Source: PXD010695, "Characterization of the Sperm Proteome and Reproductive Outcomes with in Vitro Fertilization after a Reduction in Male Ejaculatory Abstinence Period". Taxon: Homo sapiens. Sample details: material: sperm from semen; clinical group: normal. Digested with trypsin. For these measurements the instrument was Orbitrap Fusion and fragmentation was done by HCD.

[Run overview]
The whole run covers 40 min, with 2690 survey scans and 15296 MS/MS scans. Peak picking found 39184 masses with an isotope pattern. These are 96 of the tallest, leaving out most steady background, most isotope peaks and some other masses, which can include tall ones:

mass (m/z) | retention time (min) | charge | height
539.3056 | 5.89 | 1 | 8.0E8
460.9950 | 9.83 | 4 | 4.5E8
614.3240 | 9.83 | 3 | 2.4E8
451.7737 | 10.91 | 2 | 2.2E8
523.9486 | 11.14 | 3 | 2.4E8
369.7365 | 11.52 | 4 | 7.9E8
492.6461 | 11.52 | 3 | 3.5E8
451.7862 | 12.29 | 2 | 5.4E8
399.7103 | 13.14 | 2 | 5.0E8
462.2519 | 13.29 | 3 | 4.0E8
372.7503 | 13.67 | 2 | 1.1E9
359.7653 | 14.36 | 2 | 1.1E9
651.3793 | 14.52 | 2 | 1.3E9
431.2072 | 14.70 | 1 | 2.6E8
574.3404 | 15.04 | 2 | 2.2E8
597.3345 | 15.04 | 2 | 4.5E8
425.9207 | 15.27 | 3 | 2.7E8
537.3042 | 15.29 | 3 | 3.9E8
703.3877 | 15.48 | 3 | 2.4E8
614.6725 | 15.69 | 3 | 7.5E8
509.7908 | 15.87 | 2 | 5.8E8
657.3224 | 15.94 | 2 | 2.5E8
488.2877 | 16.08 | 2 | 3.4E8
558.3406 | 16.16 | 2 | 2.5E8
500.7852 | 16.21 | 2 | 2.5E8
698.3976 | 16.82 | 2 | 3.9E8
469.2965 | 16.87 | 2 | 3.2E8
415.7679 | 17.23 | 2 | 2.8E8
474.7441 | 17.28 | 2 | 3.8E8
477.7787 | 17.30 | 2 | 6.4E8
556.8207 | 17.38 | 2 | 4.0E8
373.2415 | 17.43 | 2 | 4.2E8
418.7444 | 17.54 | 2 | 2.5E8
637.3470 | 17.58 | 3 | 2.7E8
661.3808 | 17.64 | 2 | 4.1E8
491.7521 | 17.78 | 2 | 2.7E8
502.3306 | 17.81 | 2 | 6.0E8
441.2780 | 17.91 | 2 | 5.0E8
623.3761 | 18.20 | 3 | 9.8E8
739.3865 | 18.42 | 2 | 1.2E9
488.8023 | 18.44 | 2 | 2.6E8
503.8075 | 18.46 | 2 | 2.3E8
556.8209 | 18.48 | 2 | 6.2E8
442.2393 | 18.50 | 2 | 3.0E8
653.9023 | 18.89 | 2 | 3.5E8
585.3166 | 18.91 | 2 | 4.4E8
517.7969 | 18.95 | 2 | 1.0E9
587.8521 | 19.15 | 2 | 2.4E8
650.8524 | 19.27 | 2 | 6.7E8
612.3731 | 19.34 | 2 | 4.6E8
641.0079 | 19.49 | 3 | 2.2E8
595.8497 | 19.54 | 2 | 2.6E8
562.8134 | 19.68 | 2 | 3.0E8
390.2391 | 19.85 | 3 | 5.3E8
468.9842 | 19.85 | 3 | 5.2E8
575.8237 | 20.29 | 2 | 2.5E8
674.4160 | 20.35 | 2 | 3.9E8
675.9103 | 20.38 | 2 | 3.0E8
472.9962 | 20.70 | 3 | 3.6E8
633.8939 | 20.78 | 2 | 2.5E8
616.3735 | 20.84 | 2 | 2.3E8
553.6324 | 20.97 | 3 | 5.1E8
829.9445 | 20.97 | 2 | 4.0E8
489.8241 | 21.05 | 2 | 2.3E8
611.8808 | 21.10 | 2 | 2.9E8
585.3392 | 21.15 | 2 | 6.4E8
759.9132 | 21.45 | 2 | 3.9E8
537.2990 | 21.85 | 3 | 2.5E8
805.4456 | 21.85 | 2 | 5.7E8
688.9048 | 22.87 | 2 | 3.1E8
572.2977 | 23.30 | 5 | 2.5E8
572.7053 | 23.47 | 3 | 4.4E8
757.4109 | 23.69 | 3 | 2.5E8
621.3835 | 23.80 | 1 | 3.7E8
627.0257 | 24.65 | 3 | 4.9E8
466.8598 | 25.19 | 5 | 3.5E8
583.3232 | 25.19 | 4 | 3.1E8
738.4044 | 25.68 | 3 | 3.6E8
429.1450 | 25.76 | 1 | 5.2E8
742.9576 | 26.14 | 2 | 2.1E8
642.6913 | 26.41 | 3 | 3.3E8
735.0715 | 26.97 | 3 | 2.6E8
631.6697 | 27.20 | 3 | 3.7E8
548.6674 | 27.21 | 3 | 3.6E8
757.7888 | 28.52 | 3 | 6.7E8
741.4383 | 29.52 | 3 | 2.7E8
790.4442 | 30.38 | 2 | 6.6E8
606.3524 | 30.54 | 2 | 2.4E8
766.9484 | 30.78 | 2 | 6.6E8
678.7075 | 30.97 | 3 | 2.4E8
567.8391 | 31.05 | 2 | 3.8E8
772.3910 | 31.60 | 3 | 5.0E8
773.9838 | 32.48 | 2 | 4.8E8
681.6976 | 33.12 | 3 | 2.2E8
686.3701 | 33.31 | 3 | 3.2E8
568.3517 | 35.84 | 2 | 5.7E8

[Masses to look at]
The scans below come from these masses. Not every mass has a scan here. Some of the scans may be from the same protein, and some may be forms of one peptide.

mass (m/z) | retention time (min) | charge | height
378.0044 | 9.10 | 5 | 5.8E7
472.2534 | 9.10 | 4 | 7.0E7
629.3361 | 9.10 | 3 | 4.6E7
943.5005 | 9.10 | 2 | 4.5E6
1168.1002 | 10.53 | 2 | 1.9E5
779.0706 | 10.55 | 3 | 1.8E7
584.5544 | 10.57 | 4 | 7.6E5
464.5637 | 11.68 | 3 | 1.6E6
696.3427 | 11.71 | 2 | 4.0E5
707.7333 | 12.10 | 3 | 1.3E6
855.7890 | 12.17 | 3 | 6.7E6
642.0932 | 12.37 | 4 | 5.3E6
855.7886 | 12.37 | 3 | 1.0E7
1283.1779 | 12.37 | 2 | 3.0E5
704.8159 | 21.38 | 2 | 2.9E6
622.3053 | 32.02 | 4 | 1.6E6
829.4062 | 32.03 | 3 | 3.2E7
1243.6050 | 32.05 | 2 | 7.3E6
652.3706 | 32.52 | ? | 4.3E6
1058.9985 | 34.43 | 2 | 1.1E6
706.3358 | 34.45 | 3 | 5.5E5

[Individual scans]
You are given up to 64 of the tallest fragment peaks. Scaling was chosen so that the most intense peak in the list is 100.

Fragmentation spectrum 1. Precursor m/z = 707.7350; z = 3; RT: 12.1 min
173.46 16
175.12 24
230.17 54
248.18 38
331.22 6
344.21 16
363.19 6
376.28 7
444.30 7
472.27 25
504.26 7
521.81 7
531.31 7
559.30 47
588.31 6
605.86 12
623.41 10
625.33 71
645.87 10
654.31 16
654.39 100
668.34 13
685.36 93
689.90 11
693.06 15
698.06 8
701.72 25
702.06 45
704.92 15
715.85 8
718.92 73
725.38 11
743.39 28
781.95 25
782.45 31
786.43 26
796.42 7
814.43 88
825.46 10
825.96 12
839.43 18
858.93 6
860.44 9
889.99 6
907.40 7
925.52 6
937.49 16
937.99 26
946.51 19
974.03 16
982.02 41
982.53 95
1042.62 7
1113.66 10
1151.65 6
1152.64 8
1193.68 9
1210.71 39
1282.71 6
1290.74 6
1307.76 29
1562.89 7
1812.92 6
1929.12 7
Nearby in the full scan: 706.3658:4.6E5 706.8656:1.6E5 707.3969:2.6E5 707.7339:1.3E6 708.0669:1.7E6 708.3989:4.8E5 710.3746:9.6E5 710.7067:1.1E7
Putative peptide: [+229.1629]-NQSPSAPPAK[+229.1629]PPSTQR 99%
Protein: A-kinase anchor protein 4 (AKAP4, Q5JQC9)
Ions assigned: 175.12 = y1, 230.17 = intact tag, 344.21 = b1, 472.27 = b2, 521.81 = y7^2, 531.31 = a3, 559.30 = b3, 588.31 = y5, 605.86 = y9^2, 623.41 = int. PPAK[+229.1629], 645.87 = y10-NH3^2, 654.39 = y10^2, 668.34 = y6-NH3, 685.36 = y6, 689.90 = y11^2, 701.72 = parent-H2O^3, 702.06 = parent-NH3^3, 718.92 = b10^2, 725.38 = b5-H2O, 743.39 = b5, 781.95 = y13^2, 782.45 = y13^2 isotope, 786.43 = a6, 796.42 = b6-H2O, 814.43 = b6, 825.46 = y14^2, 825.96 = y14^2 isotope, 1042.62 = y7, 1113.66 = y8, 1193.68 = y9-NH3, 1210.71 = y9, 1290.74 = y10-NH3, 1307.76 = y10, 1562.89 = y13

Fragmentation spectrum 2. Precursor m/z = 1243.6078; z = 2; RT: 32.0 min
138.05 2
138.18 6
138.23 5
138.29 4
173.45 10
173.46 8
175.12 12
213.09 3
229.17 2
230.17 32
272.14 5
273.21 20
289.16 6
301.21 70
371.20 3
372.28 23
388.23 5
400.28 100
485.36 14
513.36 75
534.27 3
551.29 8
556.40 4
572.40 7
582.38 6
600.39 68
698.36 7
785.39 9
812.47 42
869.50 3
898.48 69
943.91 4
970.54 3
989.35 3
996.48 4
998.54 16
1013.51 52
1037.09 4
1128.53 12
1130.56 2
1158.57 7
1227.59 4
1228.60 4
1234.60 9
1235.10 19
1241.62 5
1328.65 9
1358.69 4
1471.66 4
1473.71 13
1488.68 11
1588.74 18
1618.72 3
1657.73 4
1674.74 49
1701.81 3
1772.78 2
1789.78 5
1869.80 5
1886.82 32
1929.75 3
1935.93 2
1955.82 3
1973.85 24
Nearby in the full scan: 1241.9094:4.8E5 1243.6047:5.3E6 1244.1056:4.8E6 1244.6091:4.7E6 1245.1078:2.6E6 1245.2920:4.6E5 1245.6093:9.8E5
Putative peptide: [+229.1629]-AVISPDGEC[+57.0215]SIDDLSFYVNR 99%
Protein: A-kinase anchor protein 4 (AKAP4, Q5JQC9)
Ions assigned: 175.12 = y1, 213.09 = int. PD, 230.17 = intact tag, 272.14 = y2-NH3, 273.21 = a1, 289.16 = y2, 301.21 = b1, 371.20 = y3-NH3, 372.28 = a2, 388.23 = y3, 400.28 = b2, 485.36 = a3, 513.36 = b3, 534.27 = y4-NH3, 551.29 = y4, 572.40 = a4, 582.38 = b4-H2O, 600.39 = b4, 698.36 = y5, 785.39 = y6, 812.47 = b6, 869.50 = b7, 898.48 = y7, 943.91 = y16^2, 970.54 = a8, 996.48 = y8-NH3, 998.54 = b8, 1013.51 = y8, 1128.53 = y9, 1158.57 = b9, 1227.59 = b10-H2O, 1228.60 = b10-H2O isotope, 1234.60 = parent-H2O^2, 1235.10 = parent-NH3^2, 1241.62 = y10, 1328.65 = y11, 1358.69 = b11, 1471.66 = y12-NH3, 1473.71 = b12, 1488.68 = y12, 1588.74 = b13, 1657.73 = y14-NH3, 1674.74 = y14, 1701.81 = b14, 1789.78 = y15, 1869.80 = y16-NH3, 1886.82 = y16, 1935.93 = b16, 1973.85 = y17

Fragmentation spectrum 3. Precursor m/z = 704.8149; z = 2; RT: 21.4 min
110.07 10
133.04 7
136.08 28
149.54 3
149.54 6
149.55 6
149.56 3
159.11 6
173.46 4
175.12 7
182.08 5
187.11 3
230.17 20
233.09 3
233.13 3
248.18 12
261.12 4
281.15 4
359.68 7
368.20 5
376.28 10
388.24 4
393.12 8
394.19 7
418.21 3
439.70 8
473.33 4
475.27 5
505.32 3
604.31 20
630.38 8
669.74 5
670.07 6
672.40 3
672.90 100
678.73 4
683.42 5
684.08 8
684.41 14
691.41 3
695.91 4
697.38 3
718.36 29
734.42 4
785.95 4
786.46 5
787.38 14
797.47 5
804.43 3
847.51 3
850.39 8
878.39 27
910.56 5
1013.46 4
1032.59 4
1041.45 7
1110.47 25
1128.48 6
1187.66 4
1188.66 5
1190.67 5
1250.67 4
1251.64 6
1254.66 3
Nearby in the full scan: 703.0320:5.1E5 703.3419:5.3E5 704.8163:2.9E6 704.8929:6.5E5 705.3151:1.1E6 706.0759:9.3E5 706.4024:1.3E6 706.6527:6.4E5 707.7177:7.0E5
Putative peptide: [+229.1629]-ASSENC[+57.0215]YSVY 99%
Protein: A-kinase anchor protein 4 (AKAP4, Q5JQC9)
Ions assigned: 133.04 = imm. C(cam), 136.08 = imm. Y, 182.08 = y1, 230.17 = intact tag, 281.15 = y2, 388.24 = b2, 475.27 = b3, 604.31 = b4, 718.36 = b5, 850.39 = a6, 878.39 = b6, 1013.46 = a7, 1041.45 = b7, 1110.47 = b8-H2O, 1128.48 = b8

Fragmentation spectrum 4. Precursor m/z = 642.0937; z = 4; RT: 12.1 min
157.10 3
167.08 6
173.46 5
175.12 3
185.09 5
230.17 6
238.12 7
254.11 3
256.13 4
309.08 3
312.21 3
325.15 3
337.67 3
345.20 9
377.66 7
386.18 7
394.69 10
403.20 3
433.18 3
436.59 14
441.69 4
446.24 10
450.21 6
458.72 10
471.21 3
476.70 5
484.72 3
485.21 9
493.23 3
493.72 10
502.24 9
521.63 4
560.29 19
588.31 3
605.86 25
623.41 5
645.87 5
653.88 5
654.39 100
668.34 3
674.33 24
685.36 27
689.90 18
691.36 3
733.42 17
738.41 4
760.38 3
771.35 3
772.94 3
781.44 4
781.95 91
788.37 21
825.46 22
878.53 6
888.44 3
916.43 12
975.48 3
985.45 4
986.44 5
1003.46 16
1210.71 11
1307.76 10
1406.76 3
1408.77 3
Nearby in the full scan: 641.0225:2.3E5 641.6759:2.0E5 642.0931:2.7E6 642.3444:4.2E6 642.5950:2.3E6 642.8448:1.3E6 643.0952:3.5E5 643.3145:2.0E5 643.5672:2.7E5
Against scan 1, this peptide measures about 444.16 Da heavier. Shared peaks include scan 1's y6, y9, y9^2, y10, y10^2, y11^2, y13^2 and y14^2. Moved by the same mass: scan 1's b1 to 788.37 (b5 here), b2 to 916.43 (b6 here), b3 to 1003.46 (b7 here).
Putative peptide: [+229.1629]-N[+0.9840]TNNNQSPSAPPAK[+229.1629]PPSTQR 99%
Protein: A-kinase anchor protein 4 (AKAP4, Q5JQC9)
Ions assigned: 157.10 = int. SP-CO, 167.08 = int. SP-H2O, 175.12 = y1, 185.09 = int. SP, 230.17 = intact tag, 238.12 = int. PSA-H2O, 256.13 = int. PSA, 345.20 = b1, 436.59 = y10^3, 446.24 = b2, 521.63 = y13^3, 560.29 = b3, 588.31 = y5, 605.86 = y9^2, 623.41 = int. PPAK[+229.1629], 645.87 = y10-NH3^2, 654.39 = y10^2, 668.34 = y6-NH3, 674.33 = b4, 685.36 = y6, 689.90 = y11^2, 733.42 = y12^2, 760.38 = a5, 771.35 = b5-NH3, 772.94 = y13-H2O^2, 781.95 = y13^2, 788.37 = b5, 825.46 = y14^2, 888.44 = a6, 916.43 = b6, 975.48 = a7, 985.45 = b7-H2O, 986.44 = b7-NH3, 1003.46 = b7, 1210.71 = y9, 1307.76 = y10

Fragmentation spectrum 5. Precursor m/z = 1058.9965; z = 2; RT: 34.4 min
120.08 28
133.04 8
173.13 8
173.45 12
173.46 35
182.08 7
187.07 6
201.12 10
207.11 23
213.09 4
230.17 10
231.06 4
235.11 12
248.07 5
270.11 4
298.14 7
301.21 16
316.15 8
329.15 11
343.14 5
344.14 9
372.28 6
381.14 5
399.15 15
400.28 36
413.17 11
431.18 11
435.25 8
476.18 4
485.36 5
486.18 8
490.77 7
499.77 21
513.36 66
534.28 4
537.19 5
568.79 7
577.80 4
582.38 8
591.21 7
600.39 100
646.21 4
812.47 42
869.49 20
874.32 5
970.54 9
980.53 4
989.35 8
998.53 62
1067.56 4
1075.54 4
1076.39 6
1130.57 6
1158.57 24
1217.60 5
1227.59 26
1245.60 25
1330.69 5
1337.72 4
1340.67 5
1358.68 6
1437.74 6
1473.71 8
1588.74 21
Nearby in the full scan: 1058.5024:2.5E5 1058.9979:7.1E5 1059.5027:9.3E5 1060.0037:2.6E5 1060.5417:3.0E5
Relative to scan 2, the neutral mass is about 369.22 Da lighter. Shared peaks include that scan's b4, b6, b7, b8, b9, b11, b12 and b13.
Putative peptide: [+229.1629]-AVISPDGEC[+57.0215]SIDDLSFY 99%
Protein: A-kinase anchor protein 4 (AKAP4, Q5JQC9)
Ions assigned: 120.08 = imm. F, 133.04 = imm. C(cam), 173.13 = int. IS-CO, 182.08 = y1, 187.07 = int. GE, 201.12 = int. IS, 207.11 = int. SF-CO, 213.09 = int. PD, 230.17 = intact tag, 231.06 = int. DD, 235.11 = int. SF, 248.07 = int. C[+57.0215]S, 270.11 = int. PDG, 298.14 = int. SID-H2O, 301.21 = b1, 316.15 = int. SID, 329.15 = y2, 344.14 = int. IDD, 372.28 = a2, 399.15 = int. PDGE, 400.28 = b2, 431.18 = int. SIDD, 476.18 = int. C[+57.0215]SID, 485.36 = a3, 513.36 = b3, 582.38 = b4-H2O, 600.39 = b4, 646.21 = int. PDGEC[+57.0215]S, 812.47 = b6, 869.49 = b7, 970.54 = a8, 980.53 = b8-H2O, 998.53 = b8, 1130.57 = a9, 1158.57 = b9, 1217.60 = a10, 1227.59 = b10-H2O, 1245.60 = b10, 1330.69 = a11, 1340.67 = b11-H2O, 1358.68 = b11, 1473.71 = b12, 1588.74 = b13

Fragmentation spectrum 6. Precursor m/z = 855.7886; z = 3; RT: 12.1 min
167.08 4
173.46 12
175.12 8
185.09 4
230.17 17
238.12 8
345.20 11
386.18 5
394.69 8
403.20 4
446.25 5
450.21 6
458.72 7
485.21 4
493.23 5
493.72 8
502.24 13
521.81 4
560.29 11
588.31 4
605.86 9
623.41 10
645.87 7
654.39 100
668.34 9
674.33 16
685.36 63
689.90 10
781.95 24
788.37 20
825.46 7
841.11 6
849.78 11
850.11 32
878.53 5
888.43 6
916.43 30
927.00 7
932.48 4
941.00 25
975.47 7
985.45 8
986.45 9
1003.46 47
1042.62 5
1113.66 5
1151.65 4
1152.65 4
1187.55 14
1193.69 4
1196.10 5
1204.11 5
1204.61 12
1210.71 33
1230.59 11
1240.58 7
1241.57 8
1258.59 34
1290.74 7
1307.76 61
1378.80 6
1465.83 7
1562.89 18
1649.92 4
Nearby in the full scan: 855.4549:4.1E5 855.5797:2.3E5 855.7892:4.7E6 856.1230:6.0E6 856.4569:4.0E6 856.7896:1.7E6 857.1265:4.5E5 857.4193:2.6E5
Same neutral mass as scan 4, in a different charge state and at about the same time. Shared peaks include scan 4's y6, y9, y9^2, y10, y10^2, y11^2, y13^2 and y14^2.
Putative peptide: [+229.1629]-N[+0.9840]TNNNQSPSAPPAK[+229.1629]PPSTQR 99%
Protein: A-kinase anchor protein 4 (AKAP4, Q5JQC9)
Ions assigned: 167.08 = int. SP-H2O, 175.12 = y1, 185.09 = int. SP, 230.17 = intact tag, 345.20 = b1, 446.25 = b2, 521.81 = y7^2, 560.29 = b3, 588.31 = y5, 605.86 = y9^2, 623.41 = int. PPAK[+229.1629], 645.87 = y10-NH3^2, 654.39 = y10^2, 668.34 = y6-NH3, 674.33 = b4, 685.36 = y6, 689.90 = y11^2, 781.95 = y13^2, 788.37 = b5, 825.46 = y14^2, 849.78 = parent-H2O^3, 850.11 = parent-NH3^3, 888.43 = a6, 916.43 = b6, 932.48 = b14-NH3^2, 941.00 = b14^2, 975.47 = a7, 985.45 = b7-H2O, 986.45 = b7-NH3, 1003.46 = b7, 1042.62 = y7, 1113.66 = y8, 1187.55 = b9, 1193.69 = y9-NH3, 1210.71 = y9, 1230.59 = a10, 1240.58 = b10-H2O, 1241.57 = b10-H2O isotope, 1258.59 = b10, 1290.74 = y10-NH3, 1307.76 = y10, 1378.80 = y11, 1465.83 = y12, 1562.89 = y13, 1649.92 = y14

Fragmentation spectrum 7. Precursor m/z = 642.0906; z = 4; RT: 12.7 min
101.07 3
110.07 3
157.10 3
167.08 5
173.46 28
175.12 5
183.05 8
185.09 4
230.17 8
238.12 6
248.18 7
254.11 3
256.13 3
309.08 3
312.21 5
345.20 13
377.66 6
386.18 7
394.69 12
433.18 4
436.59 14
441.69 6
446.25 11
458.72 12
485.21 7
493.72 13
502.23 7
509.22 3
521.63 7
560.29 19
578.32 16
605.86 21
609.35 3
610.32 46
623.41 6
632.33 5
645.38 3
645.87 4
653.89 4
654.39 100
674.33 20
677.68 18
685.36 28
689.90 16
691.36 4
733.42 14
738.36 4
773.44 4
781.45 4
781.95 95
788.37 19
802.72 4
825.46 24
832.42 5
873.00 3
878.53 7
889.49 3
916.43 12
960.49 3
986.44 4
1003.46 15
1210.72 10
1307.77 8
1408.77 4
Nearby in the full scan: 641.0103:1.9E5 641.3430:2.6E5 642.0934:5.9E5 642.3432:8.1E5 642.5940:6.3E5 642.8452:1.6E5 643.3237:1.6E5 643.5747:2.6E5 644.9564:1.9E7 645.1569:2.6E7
The same neutral mass as scan 6, at another charge. The peaks in common include that scan's y6, y9, y9^2, y10, y10^2, y11^2, y13^2 and y14^2.
Putative peptide: [+229.1629]-N[+0.9840]TNNNQSPSAPPAK[+229.1629]PPSTQR 99%
Protein: A-kinase anchor protein 4 (AKAP4, Q5JQC9)
Ions assigned: 101.07 = imm. Q, 157.10 = int. SP-CO, 167.08 = int. SP-H2O, 175.12 = y1, 185.09 = int. SP, 230.17 = intact tag, 238.12 = int. PSA-H2O, 256.13 = int. PSA, 345.20 = b1, 436.59 = y10^3, 446.25 = b2, 521.63 = y13^3, 560.29 = b3, 605.86 = y9^2, 623.41 = int. PPAK[+229.1629], 645.38 = y10-H2O^2, 645.87 = y10-NH3^2, 654.39 = y10^2, 674.33 = b4, 685.36 = y6, 689.90 = y11^2, 733.42 = y12^2, 781.95 = y13^2, 788.37 = b5, 825.46 = y14^2, 889.49 = y15^2, 916.43 = b6, 986.44 = b7-NH3, 1003.46 = b7, 1210.72 = y9, 1307.77 = y10

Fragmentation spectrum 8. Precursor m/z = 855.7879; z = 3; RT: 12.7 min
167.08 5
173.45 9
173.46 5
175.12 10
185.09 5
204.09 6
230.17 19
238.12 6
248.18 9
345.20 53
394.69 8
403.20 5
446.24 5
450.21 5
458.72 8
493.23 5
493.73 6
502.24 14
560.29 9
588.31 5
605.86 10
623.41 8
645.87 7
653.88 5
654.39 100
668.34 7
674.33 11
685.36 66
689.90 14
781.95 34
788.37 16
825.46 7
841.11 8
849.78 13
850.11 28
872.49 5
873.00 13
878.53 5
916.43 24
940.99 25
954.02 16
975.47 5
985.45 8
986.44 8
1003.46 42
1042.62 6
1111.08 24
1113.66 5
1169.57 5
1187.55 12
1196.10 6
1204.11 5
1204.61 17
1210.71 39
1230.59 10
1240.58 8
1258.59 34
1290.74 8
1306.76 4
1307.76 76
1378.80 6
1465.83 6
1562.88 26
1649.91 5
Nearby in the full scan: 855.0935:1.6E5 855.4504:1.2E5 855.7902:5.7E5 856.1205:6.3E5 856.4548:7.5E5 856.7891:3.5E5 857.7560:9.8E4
The same precursor as scan 6. The peaks in common include scan 6's y10^2, y11, y11^2, y12, y13, y13^2, y14 and y14^2.
Putative peptide: [+229.1629]-N[+0.9840]TNNNQSPSAPPAK[+229.1629]PPSTQR 99%
Protein: A-kinase anchor protein 4 (AKAP4, Q5JQC9)
Ions assigned: 167.08 = int. SP-H2O, 175.12 = y1, 185.09 = int. SP, 230.17 = intact tag, 345.20 = b1, 446.24 = b2, 560.29 = b3, 588.31 = y5, 605.86 = y9^2, 623.41 = int. PPAK[+229.1629], 645.87 = y10-NH3^2, 654.39 = y10^2, 668.34 = y6-NH3, 674.33 = b4, 685.36 = y6, 689.90 = y11^2, 781.95 = y13^2, 788.37 = b5, 825.46 = y14^2, 849.78 = parent-H2O^3, 850.11 = parent-NH3^3, 916.43 = b6, 940.99 = b14^2, 975.47 = a7, 985.45 = b7-H2O, 986.44 = b7-NH3, 1003.46 = b7, 1042.62 = y7, 1111.08 = y19^2, 1113.66 = y8, 1187.55 = b9, 1210.71 = y9, 1230.59 = a10, 1240.58 = b10-H2O, 1258.59 = b10, 1290.74 = y10-NH3, 1307.76 = y10, 1378.80 = y11, 1465.83 = y12, 1562.88 = y13, 1649.91 = y14

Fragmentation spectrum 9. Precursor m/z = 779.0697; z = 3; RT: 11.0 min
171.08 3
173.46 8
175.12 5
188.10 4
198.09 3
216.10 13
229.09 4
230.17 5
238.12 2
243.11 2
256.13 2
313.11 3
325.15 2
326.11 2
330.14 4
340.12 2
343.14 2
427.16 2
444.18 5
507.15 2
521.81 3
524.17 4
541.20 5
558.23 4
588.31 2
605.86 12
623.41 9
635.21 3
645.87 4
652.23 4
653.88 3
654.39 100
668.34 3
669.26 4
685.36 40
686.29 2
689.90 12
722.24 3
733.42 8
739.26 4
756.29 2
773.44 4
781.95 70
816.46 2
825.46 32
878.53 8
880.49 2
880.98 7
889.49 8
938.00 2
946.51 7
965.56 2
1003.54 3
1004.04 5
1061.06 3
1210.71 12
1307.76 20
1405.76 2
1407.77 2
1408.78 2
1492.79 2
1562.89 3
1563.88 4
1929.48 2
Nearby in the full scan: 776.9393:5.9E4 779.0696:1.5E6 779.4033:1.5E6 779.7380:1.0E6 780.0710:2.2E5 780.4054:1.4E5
Compared with scan 1, the neutral mass is about 214.00 Da heavier. Shared peaks include that scan's y9, y9^2, y10, y10^2, y11^2, y13, y13^2 and y14^2. Shifted by that mass: that scan's b1 to 558.23 (b5 here), b2 to 686.29 (b6 here).
Putative peptide: NTNNNQSPSAPPAK[+229.1629]PPSTQR 99%
Protein: A-kinase anchor protein 4 (AKAP4, Q5JQC9)
Ions assigned: 175.12 = y1, 188.10 = a2, 198.09 = b2-H2O, 216.10 = b2, 229.09 = int. NN, 230.17 = intact tag, 238.12 = int. PSA-H2O, 243.11 = int. NQ, 256.13 = int. PSA, 313.11 = b3-NH3, 330.14 = b3, 343.14 = int. NNN, 427.16 = b4-NH3, 444.18 = b4, 521.81 = y7^2, 541.20 = b5-NH3, 558.23 = b5, 588.31 = y5, 605.86 = y9^2, 623.41 = int. PPAK[+229.1629], 645.87 = y10-NH3^2, 654.39 = y10^2, 668.34 = y6-NH3, 669.26 = b6-NH3, 685.36 = y6, 686.29 = b6, 689.90 = y11^2, 733.42 = y12^2, 756.29 = b7-NH3, 781.95 = y13^2, 816.46 = y14-H2O^2, 825.46 = y14^2, 880.49 = y15-H2O^2, 880.98 = y15-NH3^2, 889.49 = y15^2, 938.00 = y16-NH3^2, 946.51 = y16^2, 1003.54 = y17^2, 1004.04 = y17^2 isotope, 1210.71 = y9, 1307.76 = y10, 1562.89 = y13

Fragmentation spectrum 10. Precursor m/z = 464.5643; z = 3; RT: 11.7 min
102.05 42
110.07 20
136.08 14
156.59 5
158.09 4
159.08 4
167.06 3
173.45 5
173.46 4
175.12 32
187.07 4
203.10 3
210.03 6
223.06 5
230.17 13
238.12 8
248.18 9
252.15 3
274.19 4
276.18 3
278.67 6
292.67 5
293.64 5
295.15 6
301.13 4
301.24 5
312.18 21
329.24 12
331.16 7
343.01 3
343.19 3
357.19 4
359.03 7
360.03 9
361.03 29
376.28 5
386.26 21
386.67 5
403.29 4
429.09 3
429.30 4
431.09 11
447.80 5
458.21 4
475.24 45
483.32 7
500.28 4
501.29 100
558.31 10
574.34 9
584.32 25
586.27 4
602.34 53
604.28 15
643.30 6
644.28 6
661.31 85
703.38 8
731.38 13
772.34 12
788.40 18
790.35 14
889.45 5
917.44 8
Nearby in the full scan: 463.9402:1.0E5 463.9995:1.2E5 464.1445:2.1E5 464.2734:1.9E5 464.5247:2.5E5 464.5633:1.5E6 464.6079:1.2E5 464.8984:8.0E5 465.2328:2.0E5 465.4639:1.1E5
Putative peptide: [+229.1629]-VGDTEGEYHR 99%
Protein: A-kinase anchor protein 4 (AKAP4, Q5JQC9)
Ions assigned: 102.05 = imm. E, 110.07 = imm. H, 136.08 = imm. Y, 156.59 = y2^2, 158.09 = y1-NH3, 159.08 = int. EG-CO, 175.12 = y1, 187.07 = int. EG, 230.17 = intact tag, 238.12 = y3^2, 293.64 = y4-H2O^2, 295.15 = y2-NH3, 301.13 = int. YH, 301.24 = a1, 312.18 = y2, 329.24 = b1, 331.16 = y5^2, 386.26 = b2, 386.67 = y6-H2O^2, 458.21 = y3-NH3, 475.24 = y3, 501.29 = b3, 574.34 = a4, 584.32 = b4-H2O, 586.27 = y4-H2O, 602.34 = b4, 604.28 = y4, 643.30 = y5-H2O, 644.28 = y5-NH3, 661.31 = y5, 703.38 = a5, 731.38 = b5, 772.34 = y6-H2O, 788.40 = b6, 790.35 = y6, 889.45 = a7, 917.44 = b7

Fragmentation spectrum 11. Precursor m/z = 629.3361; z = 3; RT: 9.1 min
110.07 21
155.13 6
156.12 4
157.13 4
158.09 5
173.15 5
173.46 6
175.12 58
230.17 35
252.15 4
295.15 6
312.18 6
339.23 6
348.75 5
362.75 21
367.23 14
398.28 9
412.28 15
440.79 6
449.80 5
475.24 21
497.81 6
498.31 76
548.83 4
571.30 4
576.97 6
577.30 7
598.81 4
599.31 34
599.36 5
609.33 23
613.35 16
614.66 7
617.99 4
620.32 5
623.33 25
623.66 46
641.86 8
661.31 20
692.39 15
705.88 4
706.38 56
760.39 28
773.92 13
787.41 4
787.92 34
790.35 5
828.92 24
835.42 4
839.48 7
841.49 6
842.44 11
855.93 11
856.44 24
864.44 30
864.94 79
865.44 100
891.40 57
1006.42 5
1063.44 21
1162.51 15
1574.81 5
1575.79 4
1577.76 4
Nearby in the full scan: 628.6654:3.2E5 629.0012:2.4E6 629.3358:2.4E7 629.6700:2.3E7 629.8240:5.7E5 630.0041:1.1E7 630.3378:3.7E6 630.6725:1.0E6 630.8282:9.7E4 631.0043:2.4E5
Against scan 10, this peptide measures about 494.32 Da heavier. Recurring here: that scan's y1, y2, y3, y5 and y6.
Putative peptide: [+229.1629]-HK[+229.1629]VGDTEGEYHR 99%
Protein: A-kinase anchor protein 4 (AKAP4, Q5JQC9)
Ions assigned: 110.07 = imm. H, 158.09 = y1-NH3, 175.12 = y1, 230.17 = intact tag, 295.15 = y2-NH3, 312.18 = y2, 339.23 = a1, 362.75 = b2^2, 367.23 = b1, 412.28 = b3^2, 440.79 = b4^2, 475.24 = y3, 498.31 = b5^2, 548.83 = b6^2, 613.35 = b7^2, 623.33 = parent-H2O^3, 623.66 = parent-NH3^3, 641.86 = b8^2, 661.31 = y5, 706.38 = b9^2, 760.39 = y11^2, 787.92 = b10^2, 790.35 = y6, 856.44 = b11^2, 891.40 = y7, 1006.42 = y8, 1063.44 = y9, 1162.51 = y10, 1574.81 = b10

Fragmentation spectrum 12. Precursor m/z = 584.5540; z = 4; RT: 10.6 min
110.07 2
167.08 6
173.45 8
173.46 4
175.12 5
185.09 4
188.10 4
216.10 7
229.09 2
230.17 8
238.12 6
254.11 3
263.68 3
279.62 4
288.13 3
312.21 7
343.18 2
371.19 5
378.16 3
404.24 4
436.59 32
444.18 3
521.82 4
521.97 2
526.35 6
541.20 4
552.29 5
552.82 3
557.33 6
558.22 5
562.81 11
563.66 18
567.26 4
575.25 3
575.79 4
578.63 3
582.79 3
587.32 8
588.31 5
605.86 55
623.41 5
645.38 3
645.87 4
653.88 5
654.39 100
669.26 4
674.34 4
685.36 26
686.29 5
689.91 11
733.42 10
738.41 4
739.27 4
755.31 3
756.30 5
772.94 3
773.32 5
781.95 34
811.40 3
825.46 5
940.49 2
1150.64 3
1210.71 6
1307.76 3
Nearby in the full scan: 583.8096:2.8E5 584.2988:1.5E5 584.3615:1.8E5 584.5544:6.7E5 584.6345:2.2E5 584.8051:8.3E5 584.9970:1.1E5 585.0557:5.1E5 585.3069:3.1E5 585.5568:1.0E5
Same neutral mass as scan 9, in a different charge state and at about the same time. The peaks in common include scan 9's y9, y9^2, y10, y10^2, y11^2, y12^2, y13^2 and y14^2.
Putative peptide: NTNNNQSPSAPPAK[+229.1629]PPSTQR 99%
Protein: A-kinase anchor protein 4 (AKAP4, Q5JQC9)
Ions assigned: 167.08 = int. SP-H2O, 175.12 = y1, 185.09 = int. SP, 188.10 = a2, 216.10 = b2, 229.09 = int. NN, 230.17 = intact tag, 343.18 = y6^2, 404.24 = y9^3, 436.59 = y10^3, 444.18 = b4, 521.82 = y7^2, 526.35 = int. PAK[+229.1629], 541.20 = b5-NH3, 557.33 = y8^2, 558.22 = b5, 588.31 = y5, 605.86 = y9^2, 623.41 = int. PPAK[+229.1629], 645.38 = y10-H2O^2, 645.87 = y10-NH3^2, 654.39 = y10^2, 669.26 = b6-NH3, 685.36 = y6, 686.29 = b6, 689.91 = y11^2, 733.42 = y12^2, 755.31 = b7-H2O, 756.30 = b7-NH3, 772.94 = y13-H2O^2, 773.32 = b7, 781.95 = y13^2, 825.46 = y14^2, 1210.71 = y9, 1307.76 = y10

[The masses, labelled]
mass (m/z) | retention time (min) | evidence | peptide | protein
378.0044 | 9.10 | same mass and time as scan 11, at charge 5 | [+229.1629]-HK[+229.1629]VGDTEGEYHR | AKAP4
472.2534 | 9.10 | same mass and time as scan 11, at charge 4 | [+229.1629]-HK[+229.1629]VGDTEGEYHR | AKAP4
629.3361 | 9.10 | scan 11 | [+229.1629]-HK[+229.1629]VGDTEGEYHR | AKAP4
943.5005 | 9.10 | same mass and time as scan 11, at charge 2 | [+229.1629]-HK[+229.1629]VGDTEGEYHR | AKAP4
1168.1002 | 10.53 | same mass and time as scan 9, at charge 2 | NTNNNQSPSAPPAK[+229.1629]PPSTQR | AKAP4
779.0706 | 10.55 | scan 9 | NTNNNQSPSAPPAK[+229.1629]PPSTQR | AKAP4
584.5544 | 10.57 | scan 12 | NTNNNQSPSAPPAK[+229.1629]PPSTQR | AKAP4
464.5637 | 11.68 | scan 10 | [+229.1629]-VGDTEGEYHR | AKAP4
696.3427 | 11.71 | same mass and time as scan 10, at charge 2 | [+229.1629]-VGDTEGEYHR | AKAP4
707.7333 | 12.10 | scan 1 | [+229.1629]-NQSPSAPPAK[+229.1629]PPSTQR | AKAP4
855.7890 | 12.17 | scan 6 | [+229.1629]-N[+0.9840]TNNNQSPSAPPAK[+229.1629]PPSTQR | AKAP4
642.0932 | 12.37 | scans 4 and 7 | [+229.1629]-N[+0.9840]TNNNQSPSAPPAK[+229.1629]PPSTQR | AKAP4
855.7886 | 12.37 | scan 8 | [+229.1629]-N[+0.9840]TNNNQSPSAPPAK[+229.1629]PPSTQR | AKAP4
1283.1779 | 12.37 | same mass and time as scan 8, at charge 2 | [+229.1629]-N[+0.9840]TNNNQSPSAPPAK[+229.1629]PPSTQR | AKAP4
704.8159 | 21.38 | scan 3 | [+229.1629]-ASSENC[+57.0215]YSVY | AKAP4
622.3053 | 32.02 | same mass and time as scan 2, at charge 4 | [+229.1629]-AVISPDGEC[+57.0215]SIDDLSFYVNR | AKAP4
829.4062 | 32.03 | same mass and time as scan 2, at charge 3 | [+229.1629]-AVISPDGEC[+57.0215]SIDDLSFYVNR | AKAP4
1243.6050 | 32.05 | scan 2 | [+229.1629]-AVISPDGEC[+57.0215]SIDDLSFYVNR | AKAP4
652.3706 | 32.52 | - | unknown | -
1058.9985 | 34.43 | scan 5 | [+229.1629]-AVISPDGEC[+57.0215]SIDDLSFY | AKAP4
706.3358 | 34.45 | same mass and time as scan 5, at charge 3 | [+229.1629]-AVISPDGEC[+57.0215]SIDDLSFY | AKAP4

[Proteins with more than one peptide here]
- Scans 1, 2, 3, 4, 5, 6, 7, 8, 9, 10, 11 and 12: 7 peptides of A-kinase anchor protein 4 (AKAP4, Q5JQC9). These scans cover residues 138-159 and 184-223 of its 854 residues.